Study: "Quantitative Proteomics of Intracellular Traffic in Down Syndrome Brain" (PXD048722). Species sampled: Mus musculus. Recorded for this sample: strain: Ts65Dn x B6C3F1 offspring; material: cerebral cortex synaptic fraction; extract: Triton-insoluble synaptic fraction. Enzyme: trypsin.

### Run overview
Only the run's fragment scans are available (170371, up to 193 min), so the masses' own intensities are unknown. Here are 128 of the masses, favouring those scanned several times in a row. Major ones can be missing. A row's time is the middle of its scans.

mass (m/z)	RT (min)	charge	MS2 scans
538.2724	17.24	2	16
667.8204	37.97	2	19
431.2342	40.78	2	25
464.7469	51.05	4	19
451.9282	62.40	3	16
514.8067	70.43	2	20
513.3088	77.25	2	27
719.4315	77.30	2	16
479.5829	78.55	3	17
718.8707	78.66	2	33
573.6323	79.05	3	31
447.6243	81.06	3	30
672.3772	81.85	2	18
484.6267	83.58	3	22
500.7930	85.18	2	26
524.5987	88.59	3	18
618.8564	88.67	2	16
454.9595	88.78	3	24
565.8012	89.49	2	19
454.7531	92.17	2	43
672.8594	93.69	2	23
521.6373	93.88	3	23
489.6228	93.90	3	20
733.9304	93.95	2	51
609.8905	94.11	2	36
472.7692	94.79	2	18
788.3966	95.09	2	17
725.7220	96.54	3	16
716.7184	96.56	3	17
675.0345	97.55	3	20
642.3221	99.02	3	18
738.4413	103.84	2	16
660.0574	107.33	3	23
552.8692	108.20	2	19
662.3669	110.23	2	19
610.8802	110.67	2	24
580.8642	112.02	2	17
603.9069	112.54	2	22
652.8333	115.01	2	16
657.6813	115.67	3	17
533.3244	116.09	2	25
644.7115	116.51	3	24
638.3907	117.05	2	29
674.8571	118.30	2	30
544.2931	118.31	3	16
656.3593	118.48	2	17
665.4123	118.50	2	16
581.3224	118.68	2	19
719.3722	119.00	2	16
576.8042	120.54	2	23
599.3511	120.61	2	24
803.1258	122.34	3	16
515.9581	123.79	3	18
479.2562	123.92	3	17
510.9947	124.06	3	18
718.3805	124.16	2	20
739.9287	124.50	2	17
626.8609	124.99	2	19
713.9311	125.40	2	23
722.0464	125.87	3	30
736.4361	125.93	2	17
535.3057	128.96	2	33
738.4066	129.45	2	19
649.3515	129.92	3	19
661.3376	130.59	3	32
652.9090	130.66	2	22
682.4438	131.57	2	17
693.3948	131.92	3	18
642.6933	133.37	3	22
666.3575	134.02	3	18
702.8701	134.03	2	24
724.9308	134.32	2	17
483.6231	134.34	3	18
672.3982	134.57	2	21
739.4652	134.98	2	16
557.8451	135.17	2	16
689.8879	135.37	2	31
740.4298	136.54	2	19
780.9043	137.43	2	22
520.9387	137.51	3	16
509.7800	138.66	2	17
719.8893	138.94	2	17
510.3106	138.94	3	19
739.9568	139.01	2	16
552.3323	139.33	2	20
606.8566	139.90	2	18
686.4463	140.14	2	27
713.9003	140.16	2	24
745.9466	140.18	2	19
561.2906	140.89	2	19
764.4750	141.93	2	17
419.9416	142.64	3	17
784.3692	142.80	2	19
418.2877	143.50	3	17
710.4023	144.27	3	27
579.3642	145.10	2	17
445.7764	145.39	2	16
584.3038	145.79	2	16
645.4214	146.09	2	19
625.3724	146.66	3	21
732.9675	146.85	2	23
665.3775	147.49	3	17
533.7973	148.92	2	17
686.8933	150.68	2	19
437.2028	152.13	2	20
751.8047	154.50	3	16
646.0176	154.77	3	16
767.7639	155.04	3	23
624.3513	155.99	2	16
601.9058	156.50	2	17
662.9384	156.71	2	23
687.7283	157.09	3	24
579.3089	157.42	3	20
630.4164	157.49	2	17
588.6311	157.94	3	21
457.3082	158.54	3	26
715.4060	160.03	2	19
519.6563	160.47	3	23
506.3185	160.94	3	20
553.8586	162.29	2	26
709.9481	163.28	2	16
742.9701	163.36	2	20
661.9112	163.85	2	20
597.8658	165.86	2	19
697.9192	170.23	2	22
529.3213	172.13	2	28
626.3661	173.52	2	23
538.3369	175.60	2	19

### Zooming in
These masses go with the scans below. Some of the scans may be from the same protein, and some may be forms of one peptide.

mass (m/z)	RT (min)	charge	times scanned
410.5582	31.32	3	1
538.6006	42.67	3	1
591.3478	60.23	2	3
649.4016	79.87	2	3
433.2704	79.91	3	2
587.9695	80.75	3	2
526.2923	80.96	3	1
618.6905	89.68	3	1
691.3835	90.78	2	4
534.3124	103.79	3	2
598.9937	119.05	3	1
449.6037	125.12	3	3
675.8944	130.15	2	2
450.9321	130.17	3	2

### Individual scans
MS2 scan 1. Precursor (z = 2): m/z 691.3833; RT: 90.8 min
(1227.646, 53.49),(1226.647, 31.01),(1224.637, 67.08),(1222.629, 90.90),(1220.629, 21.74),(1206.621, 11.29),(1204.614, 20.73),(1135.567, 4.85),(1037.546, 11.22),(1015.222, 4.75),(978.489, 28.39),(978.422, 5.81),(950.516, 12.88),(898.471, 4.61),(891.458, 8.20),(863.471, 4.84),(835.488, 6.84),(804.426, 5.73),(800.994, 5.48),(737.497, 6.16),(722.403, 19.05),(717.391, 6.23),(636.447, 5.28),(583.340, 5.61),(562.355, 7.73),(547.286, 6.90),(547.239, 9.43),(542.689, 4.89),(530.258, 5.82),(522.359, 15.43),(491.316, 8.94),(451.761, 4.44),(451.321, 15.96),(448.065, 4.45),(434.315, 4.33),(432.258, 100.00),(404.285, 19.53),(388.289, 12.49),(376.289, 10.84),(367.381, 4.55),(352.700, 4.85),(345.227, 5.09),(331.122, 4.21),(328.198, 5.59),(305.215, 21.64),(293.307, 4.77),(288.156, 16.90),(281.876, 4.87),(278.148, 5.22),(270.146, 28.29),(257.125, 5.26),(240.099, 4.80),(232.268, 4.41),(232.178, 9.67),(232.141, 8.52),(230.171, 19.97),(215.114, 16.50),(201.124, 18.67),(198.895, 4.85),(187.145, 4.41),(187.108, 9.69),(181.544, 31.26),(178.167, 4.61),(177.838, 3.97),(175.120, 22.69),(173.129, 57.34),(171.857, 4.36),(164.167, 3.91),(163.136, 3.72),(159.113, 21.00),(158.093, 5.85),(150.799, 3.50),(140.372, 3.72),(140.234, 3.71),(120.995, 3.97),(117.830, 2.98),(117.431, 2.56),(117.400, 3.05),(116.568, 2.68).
Match: (tmtpro)-VSSSGLDSLGR (very high)
From: Liprin-alpha-3 (Ppfia3, P60469)
Annotation:
ion	m/z
y1-NH3	158.093
y1	175.120
y2-NH3	215.114
y2	232.141
intact tag	305.215
y3-NH3	328.198
y3	345.227
a1	376.289
b1	404.285
y4	432.258
b2	491.316
y5-NH3	530.258
y5	547.286
y7	717.391
b5	722.403
y8	804.426
b6	835.488
y9	891.458
b7	950.516
y10	978.489
b8	1037.546

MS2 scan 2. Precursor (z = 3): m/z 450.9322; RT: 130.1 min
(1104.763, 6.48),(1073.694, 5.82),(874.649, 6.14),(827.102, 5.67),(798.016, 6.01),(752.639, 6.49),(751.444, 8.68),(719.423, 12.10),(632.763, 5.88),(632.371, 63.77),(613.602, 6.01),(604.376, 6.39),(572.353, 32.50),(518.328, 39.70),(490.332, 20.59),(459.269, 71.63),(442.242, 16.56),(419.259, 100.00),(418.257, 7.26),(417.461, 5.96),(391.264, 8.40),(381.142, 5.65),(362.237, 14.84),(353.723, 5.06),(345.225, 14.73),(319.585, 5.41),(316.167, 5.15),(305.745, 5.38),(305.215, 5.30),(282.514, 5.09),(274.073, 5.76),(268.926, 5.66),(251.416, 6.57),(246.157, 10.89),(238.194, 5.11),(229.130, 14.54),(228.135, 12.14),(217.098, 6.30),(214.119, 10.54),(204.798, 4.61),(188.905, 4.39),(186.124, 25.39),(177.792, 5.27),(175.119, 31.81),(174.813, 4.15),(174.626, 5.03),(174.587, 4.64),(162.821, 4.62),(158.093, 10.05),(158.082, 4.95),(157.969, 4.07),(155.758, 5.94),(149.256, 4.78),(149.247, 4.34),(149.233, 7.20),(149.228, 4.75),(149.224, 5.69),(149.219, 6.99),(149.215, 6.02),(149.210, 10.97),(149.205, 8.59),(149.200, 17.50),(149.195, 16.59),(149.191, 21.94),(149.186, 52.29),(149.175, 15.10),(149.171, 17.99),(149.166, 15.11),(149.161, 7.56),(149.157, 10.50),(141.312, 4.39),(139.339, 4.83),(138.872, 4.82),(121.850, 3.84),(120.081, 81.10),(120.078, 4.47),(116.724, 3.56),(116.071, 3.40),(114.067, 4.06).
Match: (tmtpro)-GGVNFLNVAR (very high)
From: Calcium-binding and coiled-coil domain-containing protein 1 (Calcoco1, Q8CGU1)
Annotation:
ion	m/z
immonium F	120.081
y1-NH3	158.093
y1	175.119
int(VN-CO)	186.124
int(VN)	214.119
int(LN)	228.135
y2-NH3	229.130
y2	246.157
intact tag	305.215
y3	345.225
b1	362.237
a2	391.264
b2	419.259
y4-NH3	442.242
y4	459.269
a3	490.332
b3	518.328
y5	572.353
a4	604.376
b4	632.371
y6	719.423

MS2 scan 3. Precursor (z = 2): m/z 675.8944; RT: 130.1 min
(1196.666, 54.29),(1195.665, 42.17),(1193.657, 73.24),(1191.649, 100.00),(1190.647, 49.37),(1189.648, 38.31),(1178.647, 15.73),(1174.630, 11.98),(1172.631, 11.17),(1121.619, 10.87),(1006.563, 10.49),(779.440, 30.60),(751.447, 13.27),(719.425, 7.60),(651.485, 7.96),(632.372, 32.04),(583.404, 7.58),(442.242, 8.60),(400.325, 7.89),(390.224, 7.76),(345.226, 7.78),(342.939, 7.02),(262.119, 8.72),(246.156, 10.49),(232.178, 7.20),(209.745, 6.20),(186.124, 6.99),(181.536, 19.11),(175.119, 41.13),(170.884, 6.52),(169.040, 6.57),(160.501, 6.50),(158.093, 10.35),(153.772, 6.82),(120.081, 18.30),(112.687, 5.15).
The same neutral mass as scan 2, in a different charge state and at about the same time. Recurring here: that scan's b4, y1, y2, y3 and y6.
Match: (tmtpro)-GGVNFLNVAR (very high)
From: Calcium-binding and coiled-coil domain-containing protein 1 (Calcoco1, Q8CGU1)
Annotation:
ion	m/z
immonium F	120.081
y1-NH3	158.093
y1	175.119
y2	246.156
y3	345.226
y4-NH3	442.242
b4	632.372
y6	719.425
a5	751.447
b5	779.440
b7	1006.563

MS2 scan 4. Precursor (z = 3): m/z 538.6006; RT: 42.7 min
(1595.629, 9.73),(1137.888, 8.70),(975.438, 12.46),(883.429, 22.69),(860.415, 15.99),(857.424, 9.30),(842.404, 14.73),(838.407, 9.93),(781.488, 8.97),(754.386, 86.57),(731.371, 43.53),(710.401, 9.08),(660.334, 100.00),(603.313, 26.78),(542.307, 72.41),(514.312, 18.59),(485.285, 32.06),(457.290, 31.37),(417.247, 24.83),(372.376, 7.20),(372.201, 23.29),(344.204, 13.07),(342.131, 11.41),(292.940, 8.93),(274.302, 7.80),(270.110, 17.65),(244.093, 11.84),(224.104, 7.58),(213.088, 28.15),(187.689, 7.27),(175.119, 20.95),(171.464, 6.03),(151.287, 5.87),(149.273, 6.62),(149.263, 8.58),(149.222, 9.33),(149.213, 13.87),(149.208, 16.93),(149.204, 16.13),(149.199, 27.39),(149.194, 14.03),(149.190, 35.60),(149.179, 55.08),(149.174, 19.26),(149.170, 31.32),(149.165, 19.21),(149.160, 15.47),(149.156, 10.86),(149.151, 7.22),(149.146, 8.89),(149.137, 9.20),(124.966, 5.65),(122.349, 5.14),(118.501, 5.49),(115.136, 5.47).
Match: RGSALGPDEAGGELER (very high)
From: Liprin-alpha-3 (Ppfia3, P60469)
Annotation:
ion	m/z
y1	175.119
int(PD)	213.088
int(GGE)	244.093
int(GPD)	270.110
int(PDE)	342.131
a4	344.204
b4	372.201
y3	417.247
a5	457.290
b5	485.285
a6	514.312
b6	542.307
y5	603.313
y6	660.334
y7	731.371
b8	754.386
y8-H2O	842.404
y8	860.415
b9	883.429
y9	975.438

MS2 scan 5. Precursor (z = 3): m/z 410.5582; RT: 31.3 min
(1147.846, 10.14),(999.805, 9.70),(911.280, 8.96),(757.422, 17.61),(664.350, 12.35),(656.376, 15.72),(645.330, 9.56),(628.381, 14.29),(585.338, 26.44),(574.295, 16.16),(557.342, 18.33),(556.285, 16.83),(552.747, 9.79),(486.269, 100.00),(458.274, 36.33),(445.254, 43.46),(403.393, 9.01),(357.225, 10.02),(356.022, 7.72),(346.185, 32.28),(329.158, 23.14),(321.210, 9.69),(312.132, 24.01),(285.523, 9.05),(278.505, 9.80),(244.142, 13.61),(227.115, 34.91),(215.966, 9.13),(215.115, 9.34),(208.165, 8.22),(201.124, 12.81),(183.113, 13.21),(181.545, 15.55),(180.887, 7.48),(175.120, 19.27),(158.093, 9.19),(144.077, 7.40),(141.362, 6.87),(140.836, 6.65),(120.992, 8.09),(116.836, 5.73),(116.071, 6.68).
Match: SRLEVAEVNGR (very high)
From: Calcium-binding and coiled-coil domain-containing protein 1 (Calcoco1, Q8CGU1)
Annotation:
ion	m/z
y1-NH3	158.093
y1	175.120
y2-NH3	215.115
b2-NH3	227.115
b2	244.142
y3-NH3	329.158
y3	346.185
b3	357.225
y4	445.254
a4	458.274
b4	486.269
y5-H2O	556.285
a5	557.342
y5	574.295
b5	585.338
a6	628.381
y6	645.330
b6	656.376

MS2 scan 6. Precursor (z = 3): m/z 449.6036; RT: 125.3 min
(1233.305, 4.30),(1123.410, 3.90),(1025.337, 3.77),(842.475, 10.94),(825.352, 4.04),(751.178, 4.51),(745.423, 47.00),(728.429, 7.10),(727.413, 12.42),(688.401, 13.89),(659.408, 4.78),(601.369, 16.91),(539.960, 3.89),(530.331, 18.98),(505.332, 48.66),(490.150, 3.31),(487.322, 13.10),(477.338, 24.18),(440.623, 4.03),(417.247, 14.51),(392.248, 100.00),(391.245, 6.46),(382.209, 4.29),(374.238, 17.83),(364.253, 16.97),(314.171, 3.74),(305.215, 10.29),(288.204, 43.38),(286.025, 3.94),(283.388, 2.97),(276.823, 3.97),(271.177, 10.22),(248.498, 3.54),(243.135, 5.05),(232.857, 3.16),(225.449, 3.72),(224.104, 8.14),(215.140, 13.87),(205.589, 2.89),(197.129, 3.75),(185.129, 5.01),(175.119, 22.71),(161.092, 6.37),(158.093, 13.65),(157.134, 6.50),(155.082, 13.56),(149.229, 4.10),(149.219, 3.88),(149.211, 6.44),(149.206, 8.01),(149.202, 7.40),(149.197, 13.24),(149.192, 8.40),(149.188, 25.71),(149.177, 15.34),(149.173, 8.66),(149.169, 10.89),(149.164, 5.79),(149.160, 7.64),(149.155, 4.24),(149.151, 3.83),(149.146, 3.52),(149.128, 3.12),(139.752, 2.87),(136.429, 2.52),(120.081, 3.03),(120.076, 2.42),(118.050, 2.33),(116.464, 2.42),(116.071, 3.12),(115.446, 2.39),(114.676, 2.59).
Match: (tmtpro)-SLPGSALELR (very high)
From: Liprin-alpha-3 (Ppfia3, P60469)
Annotation:
ion	m/z
int(PG)	155.082
int(AL-CO)	157.134
y1-NH3	158.093
y1	175.119
int(AL)	185.129
int(LE-CO)	215.140
int(LE)	243.135
y2-NH3	271.177
y2	288.204
intact tag	305.215
int(ALE)	314.171
a1	364.253
b1	392.248
y3	417.247
a2	477.338
b2-H2O	487.322
b2	505.332
y4	530.331
y5	601.369
b4	659.408
y6	688.401
y7-H2O	727.413
b5-H2O	728.429
y7	745.423
y8	842.475

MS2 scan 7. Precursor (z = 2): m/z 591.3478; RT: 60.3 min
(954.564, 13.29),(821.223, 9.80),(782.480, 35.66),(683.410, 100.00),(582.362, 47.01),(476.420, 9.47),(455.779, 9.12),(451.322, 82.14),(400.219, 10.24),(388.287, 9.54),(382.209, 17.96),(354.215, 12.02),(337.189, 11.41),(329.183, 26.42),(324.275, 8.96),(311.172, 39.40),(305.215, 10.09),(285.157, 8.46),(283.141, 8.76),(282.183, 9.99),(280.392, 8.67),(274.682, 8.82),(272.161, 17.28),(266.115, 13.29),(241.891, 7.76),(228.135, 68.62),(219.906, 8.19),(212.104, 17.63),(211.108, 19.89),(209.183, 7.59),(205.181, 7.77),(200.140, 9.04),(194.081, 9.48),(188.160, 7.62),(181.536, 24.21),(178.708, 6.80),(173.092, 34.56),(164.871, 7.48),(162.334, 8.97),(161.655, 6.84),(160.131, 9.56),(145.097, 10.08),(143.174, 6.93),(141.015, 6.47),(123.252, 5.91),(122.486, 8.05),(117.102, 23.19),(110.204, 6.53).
Match: VQTAVTMK(tmtpro) (very high)
From: Charged multivesicular body protein 1a (Chmp1a, Q921W0)
Annotation:
ion	m/z
int(TA-CO)	145.097
int(TA)	173.092
a2	200.140
b2-NH3	211.108
b2	228.135
int(TAV)	272.161
intact tag	305.215
b3-H2O	311.172
b3	329.183
b4-H2O	382.209
b4	400.219
y1	451.322
y2	582.362
y3	683.410
y4	782.480
y6	954.564

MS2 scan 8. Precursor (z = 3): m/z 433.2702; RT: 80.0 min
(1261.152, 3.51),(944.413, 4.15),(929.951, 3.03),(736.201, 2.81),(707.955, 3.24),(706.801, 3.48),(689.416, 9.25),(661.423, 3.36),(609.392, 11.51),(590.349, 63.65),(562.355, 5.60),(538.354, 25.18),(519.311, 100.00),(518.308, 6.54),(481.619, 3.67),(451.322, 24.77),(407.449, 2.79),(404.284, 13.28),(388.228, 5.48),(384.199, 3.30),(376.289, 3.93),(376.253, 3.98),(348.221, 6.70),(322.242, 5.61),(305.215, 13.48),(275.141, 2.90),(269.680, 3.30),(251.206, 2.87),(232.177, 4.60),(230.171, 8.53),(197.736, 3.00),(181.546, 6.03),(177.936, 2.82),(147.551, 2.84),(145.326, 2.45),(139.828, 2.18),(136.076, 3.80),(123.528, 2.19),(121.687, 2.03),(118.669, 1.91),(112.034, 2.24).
Match: (tmtpro)-VDAVASK(tmtpro) (very high)
From: Charged multivesicular body protein 1a (Chmp1a, Q921W0)
Annotation:
ion	m/z
y2++	269.680
intact tag	305.215
a1	376.289
b1	404.284
y1	451.322
b2	519.311
y2	538.354
a3	562.355
b3	590.349
y3	609.392
a4	661.423
b4	689.416

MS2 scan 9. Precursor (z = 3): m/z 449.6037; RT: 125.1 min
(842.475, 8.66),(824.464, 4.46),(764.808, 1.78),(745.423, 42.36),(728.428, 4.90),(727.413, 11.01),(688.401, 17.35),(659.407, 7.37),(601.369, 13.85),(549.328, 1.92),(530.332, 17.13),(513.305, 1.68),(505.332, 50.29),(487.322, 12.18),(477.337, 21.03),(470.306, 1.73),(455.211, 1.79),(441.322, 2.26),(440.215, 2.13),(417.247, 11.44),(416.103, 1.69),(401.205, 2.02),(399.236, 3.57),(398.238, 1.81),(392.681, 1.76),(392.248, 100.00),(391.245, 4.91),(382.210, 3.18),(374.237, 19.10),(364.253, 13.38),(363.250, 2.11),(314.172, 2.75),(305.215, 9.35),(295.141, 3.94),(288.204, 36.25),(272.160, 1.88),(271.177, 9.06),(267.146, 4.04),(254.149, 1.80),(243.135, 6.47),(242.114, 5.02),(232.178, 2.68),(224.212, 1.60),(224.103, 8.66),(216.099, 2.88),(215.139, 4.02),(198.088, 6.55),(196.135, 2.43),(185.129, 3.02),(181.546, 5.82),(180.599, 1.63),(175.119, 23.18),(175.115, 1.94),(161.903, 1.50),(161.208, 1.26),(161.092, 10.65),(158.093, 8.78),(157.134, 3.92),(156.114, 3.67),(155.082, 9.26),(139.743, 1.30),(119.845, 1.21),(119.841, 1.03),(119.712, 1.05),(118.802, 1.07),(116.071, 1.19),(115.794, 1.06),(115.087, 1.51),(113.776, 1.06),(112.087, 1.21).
The same precursor as scan 6 and at about the same time. Recurring here: scan 6's y1, y2, y3, y4, y5, y6, y7 and y8.
Match: (tmtpro)-SLPGSALELR (very high)
From: Liprin-alpha-3 (Ppfia3, P60469)
Annotation:
ion	m/z
immonium R-NH3	112.087
int(PG)	155.082
int(AL-CO)	157.134
y1-NH3	158.093
y1	175.119
int(AL)	185.129
int(GSA-H2O)	198.088
int(LE-CO)	215.139
int(GSA)	216.099
int(PGS-H2O)	224.103
int(PGS)	242.114
int(LE)	243.135
int(SAL-H2O)	254.149
y2-NH3	271.177
int(SAL)	272.160
y2	288.204
intact tag	305.215
int(ALE)	314.172
a1	364.253
b1	392.248
y3-H2O	399.236
int(SALE)	401.205
y3	417.247
a2	477.337
b2-H2O	487.322
b2	505.332
y4-NH3	513.305
y4	530.332
y5	601.369
b4	659.407
y6	688.401
y7-H2O	727.413
b5-H2O	728.428
y7	745.423
y8-H2O	824.464
y8	842.475

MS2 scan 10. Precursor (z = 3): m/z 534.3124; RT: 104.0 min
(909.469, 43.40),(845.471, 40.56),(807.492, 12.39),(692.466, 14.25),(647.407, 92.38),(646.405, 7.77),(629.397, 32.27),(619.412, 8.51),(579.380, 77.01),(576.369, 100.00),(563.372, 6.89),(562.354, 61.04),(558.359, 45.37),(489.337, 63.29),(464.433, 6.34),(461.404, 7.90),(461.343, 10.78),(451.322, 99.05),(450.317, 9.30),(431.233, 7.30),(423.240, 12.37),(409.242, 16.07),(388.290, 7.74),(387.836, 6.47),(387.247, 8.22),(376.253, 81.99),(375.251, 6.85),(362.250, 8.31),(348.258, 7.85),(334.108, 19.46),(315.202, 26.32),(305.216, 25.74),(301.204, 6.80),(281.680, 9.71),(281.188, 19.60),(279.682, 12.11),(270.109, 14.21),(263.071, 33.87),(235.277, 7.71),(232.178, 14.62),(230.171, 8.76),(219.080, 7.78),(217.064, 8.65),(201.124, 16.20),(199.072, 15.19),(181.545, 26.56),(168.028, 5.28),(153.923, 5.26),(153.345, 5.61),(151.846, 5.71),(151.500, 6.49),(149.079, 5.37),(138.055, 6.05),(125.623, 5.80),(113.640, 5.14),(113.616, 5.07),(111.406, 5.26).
Match: (tmtpro)-ALSAM(ox)DLQK(tmtpro) (very high)
From: Charged multivesicular body protein 1a (Chmp1a, Q921W0)
Annotation:
ion	m/z
int(LS)	201.124
int(AM(ox))	219.080
int(M(ox)D)	263.071
y2-NH3++	281.680
intact tag	305.216
int(AM(ox)D)	334.108
a1	348.258
b1	376.253
y1	451.322
a2	461.343
b2	489.337
b3-H2O	558.359
y2-NH3	562.354
b3	576.369
y2	579.380
a4	619.412
b4-H2O	629.397
b4	647.407
y3	692.466
y4	807.492
b6-CH4SO	845.471
b6	909.469

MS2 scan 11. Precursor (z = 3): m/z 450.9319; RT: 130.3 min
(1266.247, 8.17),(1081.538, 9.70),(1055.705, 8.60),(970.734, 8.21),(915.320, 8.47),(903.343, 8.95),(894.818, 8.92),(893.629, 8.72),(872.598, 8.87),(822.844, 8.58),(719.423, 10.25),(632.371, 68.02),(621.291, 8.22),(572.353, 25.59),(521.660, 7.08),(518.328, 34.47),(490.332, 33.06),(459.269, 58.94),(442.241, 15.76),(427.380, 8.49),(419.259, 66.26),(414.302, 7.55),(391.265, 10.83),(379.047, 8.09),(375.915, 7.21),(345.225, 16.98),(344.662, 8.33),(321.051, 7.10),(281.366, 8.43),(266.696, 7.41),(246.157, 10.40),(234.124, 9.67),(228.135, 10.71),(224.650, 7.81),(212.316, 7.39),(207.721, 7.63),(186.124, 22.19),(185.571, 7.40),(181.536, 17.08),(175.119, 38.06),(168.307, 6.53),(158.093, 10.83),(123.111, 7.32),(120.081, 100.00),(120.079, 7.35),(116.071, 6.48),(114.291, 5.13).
The same neutral mass as scan 3, in a different charge state and at about the same time. The peaks in common include that scan's b4, y1, y2, y3 and y6.
Match: (tmtpro)-GGVNFLNVAR (very high)
From: Calcium-binding and coiled-coil domain-containing protein 1 (Calcoco1, Q8CGU1)
Annotation:
ion	m/z
immonium F	120.081
y1-NH3	158.093
y1	175.119
int(LN)	228.135
y2	246.157
y3	345.225
a2	391.265
b2	419.259
y4-NH3	442.241
y4	459.269
a3	490.332
b3	518.328
y5	572.353
b4	632.371
y6	719.423

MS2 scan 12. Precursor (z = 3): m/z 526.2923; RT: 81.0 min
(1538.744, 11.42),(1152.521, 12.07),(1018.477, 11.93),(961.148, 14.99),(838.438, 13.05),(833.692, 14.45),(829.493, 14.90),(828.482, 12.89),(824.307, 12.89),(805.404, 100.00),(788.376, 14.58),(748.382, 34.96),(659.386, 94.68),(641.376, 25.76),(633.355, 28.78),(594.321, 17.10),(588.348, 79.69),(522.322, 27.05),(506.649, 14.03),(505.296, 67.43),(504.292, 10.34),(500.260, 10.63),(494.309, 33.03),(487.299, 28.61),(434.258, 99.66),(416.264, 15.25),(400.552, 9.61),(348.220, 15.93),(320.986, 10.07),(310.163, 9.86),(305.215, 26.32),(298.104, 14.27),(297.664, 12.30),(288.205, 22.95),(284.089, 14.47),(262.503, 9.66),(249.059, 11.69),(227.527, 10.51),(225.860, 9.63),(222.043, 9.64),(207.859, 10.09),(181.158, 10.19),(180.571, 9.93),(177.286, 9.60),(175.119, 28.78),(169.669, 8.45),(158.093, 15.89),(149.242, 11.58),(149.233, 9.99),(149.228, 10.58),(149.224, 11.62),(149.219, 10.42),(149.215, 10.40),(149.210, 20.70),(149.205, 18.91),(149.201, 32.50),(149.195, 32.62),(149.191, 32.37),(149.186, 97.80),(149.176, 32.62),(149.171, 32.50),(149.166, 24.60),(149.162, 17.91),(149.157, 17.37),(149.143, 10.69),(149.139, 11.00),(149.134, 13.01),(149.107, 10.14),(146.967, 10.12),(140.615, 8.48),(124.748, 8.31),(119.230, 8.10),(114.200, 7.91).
Match: (tmtpro)-EAQDGLATAQLR (very high)
From: Liprin-alpha-3 (Ppfia3, P60469)
Annotation:
ion	m/z
y1-NH3	158.093
y1	175.119
y2	288.205
intact tag	305.215
y3	416.264
b1	434.258
y4	487.299
b2	505.296
y5	588.348
b3	633.355
y6-H2O	641.376
y6	659.386
b4	748.382
b5-NH3	788.376
b5	805.404
y8	829.493

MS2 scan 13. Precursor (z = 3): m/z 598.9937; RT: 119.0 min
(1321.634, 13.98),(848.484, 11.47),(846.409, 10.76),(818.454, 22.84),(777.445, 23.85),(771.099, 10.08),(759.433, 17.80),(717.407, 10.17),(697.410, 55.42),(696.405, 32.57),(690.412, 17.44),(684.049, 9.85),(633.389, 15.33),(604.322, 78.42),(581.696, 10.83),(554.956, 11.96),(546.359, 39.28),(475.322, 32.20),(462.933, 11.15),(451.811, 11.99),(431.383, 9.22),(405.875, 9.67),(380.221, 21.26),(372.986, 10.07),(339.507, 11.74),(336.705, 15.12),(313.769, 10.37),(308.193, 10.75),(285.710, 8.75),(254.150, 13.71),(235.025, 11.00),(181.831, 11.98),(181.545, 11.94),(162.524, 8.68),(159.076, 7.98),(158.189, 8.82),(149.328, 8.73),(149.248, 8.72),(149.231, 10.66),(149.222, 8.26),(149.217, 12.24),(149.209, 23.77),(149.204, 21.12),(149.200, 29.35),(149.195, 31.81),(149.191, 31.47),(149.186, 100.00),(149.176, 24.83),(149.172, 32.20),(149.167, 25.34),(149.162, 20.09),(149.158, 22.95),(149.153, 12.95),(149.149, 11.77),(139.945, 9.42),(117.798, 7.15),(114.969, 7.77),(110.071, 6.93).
Match: (tmtpro)-GLASGSAETLPANFR (very high)
From: a variant or close relative of Liprin-alpha-3 (Ppfia3, P60469)
Annotation:
ion	m/z
b2	475.322
b3	546.359
y5	604.322
b4	633.389
b5	690.412
y6	717.407
b6-H2O	759.433
b6	777.445
y7	818.454
b7	848.484

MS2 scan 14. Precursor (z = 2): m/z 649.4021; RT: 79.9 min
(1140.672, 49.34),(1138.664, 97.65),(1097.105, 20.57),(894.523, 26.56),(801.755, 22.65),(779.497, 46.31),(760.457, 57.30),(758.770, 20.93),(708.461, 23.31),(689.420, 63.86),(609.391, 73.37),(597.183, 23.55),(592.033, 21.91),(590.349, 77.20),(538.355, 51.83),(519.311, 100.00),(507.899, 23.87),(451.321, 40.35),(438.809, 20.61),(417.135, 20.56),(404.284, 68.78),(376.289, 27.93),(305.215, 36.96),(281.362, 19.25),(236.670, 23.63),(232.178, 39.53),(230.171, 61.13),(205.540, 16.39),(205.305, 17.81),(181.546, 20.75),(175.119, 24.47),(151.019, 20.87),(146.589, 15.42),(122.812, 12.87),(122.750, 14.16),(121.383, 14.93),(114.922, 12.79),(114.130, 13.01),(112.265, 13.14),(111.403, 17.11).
The same neutral mass as scan 8, at another charge and at about the same time. Shared peaks include that scan's b1, b2, b3, b4, y1, y2 and y3.
Match: (tmtpro)-VDAVASK(tmtpro) (very high)
From: Charged multivesicular body protein 1a (Chmp1a, Q921W0)
Annotation:
ion	m/z
intact tag	305.215
a1	376.289
b1	404.284
y1	451.321
b2	519.311
y2	538.355
b3	590.349
y3	609.391
b4	689.420
y4	708.461
b5	760.457
y5	779.497
y6	894.523

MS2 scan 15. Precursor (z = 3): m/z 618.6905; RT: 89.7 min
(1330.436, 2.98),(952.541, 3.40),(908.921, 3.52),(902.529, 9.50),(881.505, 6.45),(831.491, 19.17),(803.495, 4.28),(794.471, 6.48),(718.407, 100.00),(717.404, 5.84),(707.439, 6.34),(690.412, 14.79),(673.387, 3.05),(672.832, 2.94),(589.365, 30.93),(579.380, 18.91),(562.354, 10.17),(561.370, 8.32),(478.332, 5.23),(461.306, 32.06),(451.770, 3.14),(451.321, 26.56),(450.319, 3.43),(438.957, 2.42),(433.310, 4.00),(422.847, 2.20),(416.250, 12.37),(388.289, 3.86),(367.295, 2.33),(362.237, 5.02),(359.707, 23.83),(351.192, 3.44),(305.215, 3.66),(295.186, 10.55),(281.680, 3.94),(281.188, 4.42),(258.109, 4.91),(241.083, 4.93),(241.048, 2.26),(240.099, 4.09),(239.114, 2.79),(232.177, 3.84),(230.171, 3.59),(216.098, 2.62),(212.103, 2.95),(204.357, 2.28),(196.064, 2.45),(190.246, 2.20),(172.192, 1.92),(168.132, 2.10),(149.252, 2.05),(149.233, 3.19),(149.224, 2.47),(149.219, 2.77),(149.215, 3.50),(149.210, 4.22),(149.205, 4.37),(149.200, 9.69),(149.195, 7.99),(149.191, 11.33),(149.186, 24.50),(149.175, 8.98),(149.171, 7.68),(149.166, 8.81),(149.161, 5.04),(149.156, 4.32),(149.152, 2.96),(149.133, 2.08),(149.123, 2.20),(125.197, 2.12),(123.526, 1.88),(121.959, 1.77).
Match: (tmtpro)-GVQELAASSQQK(tmtpro) (very high)
From: Calcium-binding and coiled-coil domain-containing protein 1 (Calcoco1, Q8CGU1)
Annotation:
ion	m/z
int(SQ)	216.098
int(QE-H2O)	240.099
int(QE)	258.109
y2-NH3++	281.680
intact tag	305.215
b1	362.237
a2	433.310
y1	451.321
b2	461.306
a3	561.370
y2-NH3	562.354
y2	579.380
b3	589.365
y3-NH3	690.412
y3	707.439
b4	718.407
y4	794.471
a5	803.495
b5	831.491
y5	881.505
b6	902.529
y6	952.541

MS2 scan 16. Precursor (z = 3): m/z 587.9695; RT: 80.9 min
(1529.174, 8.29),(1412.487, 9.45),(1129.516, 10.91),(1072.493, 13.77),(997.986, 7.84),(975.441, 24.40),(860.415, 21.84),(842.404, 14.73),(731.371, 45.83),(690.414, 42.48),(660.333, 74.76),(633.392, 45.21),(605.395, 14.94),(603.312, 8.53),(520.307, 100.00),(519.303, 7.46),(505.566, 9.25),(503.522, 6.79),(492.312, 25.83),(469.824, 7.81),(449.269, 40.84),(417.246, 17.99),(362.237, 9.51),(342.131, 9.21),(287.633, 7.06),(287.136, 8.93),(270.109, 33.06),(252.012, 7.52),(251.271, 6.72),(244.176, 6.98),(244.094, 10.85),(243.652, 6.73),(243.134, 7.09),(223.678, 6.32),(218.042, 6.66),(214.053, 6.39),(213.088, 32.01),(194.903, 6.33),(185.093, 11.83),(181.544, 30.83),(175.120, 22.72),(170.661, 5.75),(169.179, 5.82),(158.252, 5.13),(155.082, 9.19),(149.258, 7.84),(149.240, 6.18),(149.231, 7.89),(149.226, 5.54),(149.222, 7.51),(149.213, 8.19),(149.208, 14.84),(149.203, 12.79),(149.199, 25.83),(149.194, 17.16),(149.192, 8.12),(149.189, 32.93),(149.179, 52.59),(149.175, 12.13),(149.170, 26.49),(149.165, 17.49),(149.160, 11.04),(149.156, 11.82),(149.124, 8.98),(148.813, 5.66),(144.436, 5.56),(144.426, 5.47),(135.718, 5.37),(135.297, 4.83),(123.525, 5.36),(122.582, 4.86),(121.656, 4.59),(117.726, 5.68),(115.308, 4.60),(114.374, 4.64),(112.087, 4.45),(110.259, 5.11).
Against scan 4, this peptide measures about 148.11 Da heavier. Recurring here: scan 4's y1, y3, y5, y6, y7, y8 and y9. Shifted by that mass: that scan's b4 to 520.307 (b3 here), b5 to 633.392 (b4 here), b6 to 690.414 (b5 here).
Match: (tmtpro)-GSALGPDEAGGELER (very high)
From: Liprin-alpha-3 (Ppfia3, P60469)
Annotation:
ion	m/z
immonium R-NH3	112.087
int(GP)	155.082
y1	175.120
int(PD-CO)	185.093
int(PD)	213.088
int(EL)	243.134
int(GGE)	244.094
int(GPD)	270.109
y2-NH3	287.136
int(PDE)	342.131
b1	362.237
y3	417.246
b2	449.269
a3	492.312
b3	520.307
y5	603.312
a4	605.395
b4	633.392
y6	660.333
b5	690.414
y7	731.371
y8-H2O	842.404
y8	860.415
y9	975.441
y10	1072.493
y11	1129.516

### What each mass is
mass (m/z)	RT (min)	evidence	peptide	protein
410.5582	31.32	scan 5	SRLEVAEVNGR	Calcoco1
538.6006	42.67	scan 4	RGSALGPDEAGGELER	Ppfia3
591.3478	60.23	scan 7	VQTAVTMK(tmtpro)	Chmp1a
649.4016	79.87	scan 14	(tmtpro)-VDAVASK(tmtpro)	Chmp1a
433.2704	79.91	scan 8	(tmtpro)-VDAVASK(tmtpro)	Chmp1a
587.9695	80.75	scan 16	(tmtpro)-GSALGPDEAGGELER	Ppfia3
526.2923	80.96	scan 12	(tmtpro)-EAQDGLATAQLR	Ppfia3
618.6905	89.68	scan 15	(tmtpro)-GVQELAASSQQK(tmtpro)	Calcoco1
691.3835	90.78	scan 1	(tmtpro)-VSSSGLDSLGR	Ppfia3
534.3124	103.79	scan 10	(tmtpro)-ALSAM(ox)DLQK(tmtpro)	Chmp1a
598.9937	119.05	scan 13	(tmtpro)-GLASGSAETLPANFR	a variant or close relative of Ppfia3
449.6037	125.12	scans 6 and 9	(tmtpro)-SLPGSALELR	Ppfia3
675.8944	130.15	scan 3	(tmtpro)-GGVNFLNVAR	Calcoco1
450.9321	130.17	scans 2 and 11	(tmtpro)-GGVNFLNVAR	Calcoco1

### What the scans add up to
- Scans 1, 4, 6, 9, 12, 13 and 16: 6 peptides of Liprin-alpha-3 (Ppfia3, P60469) or of its close relatives.
- Scans 2, 3, 5, 11 and 15: 3 peptides of Calcium-binding and coiled-coil domain-containing protein 1 (Calcoco1, Q8CGU1). These scans cover residues 13-22, 347-358 and 383-393 of its 691 residues.
- Scans 7, 8, 10 and 14: 3 peptides of Charged multivesicular body protein 1a (Chmp1a, Q921W0). These scans cover residues 69-83 and 99-107 of its 196 residues.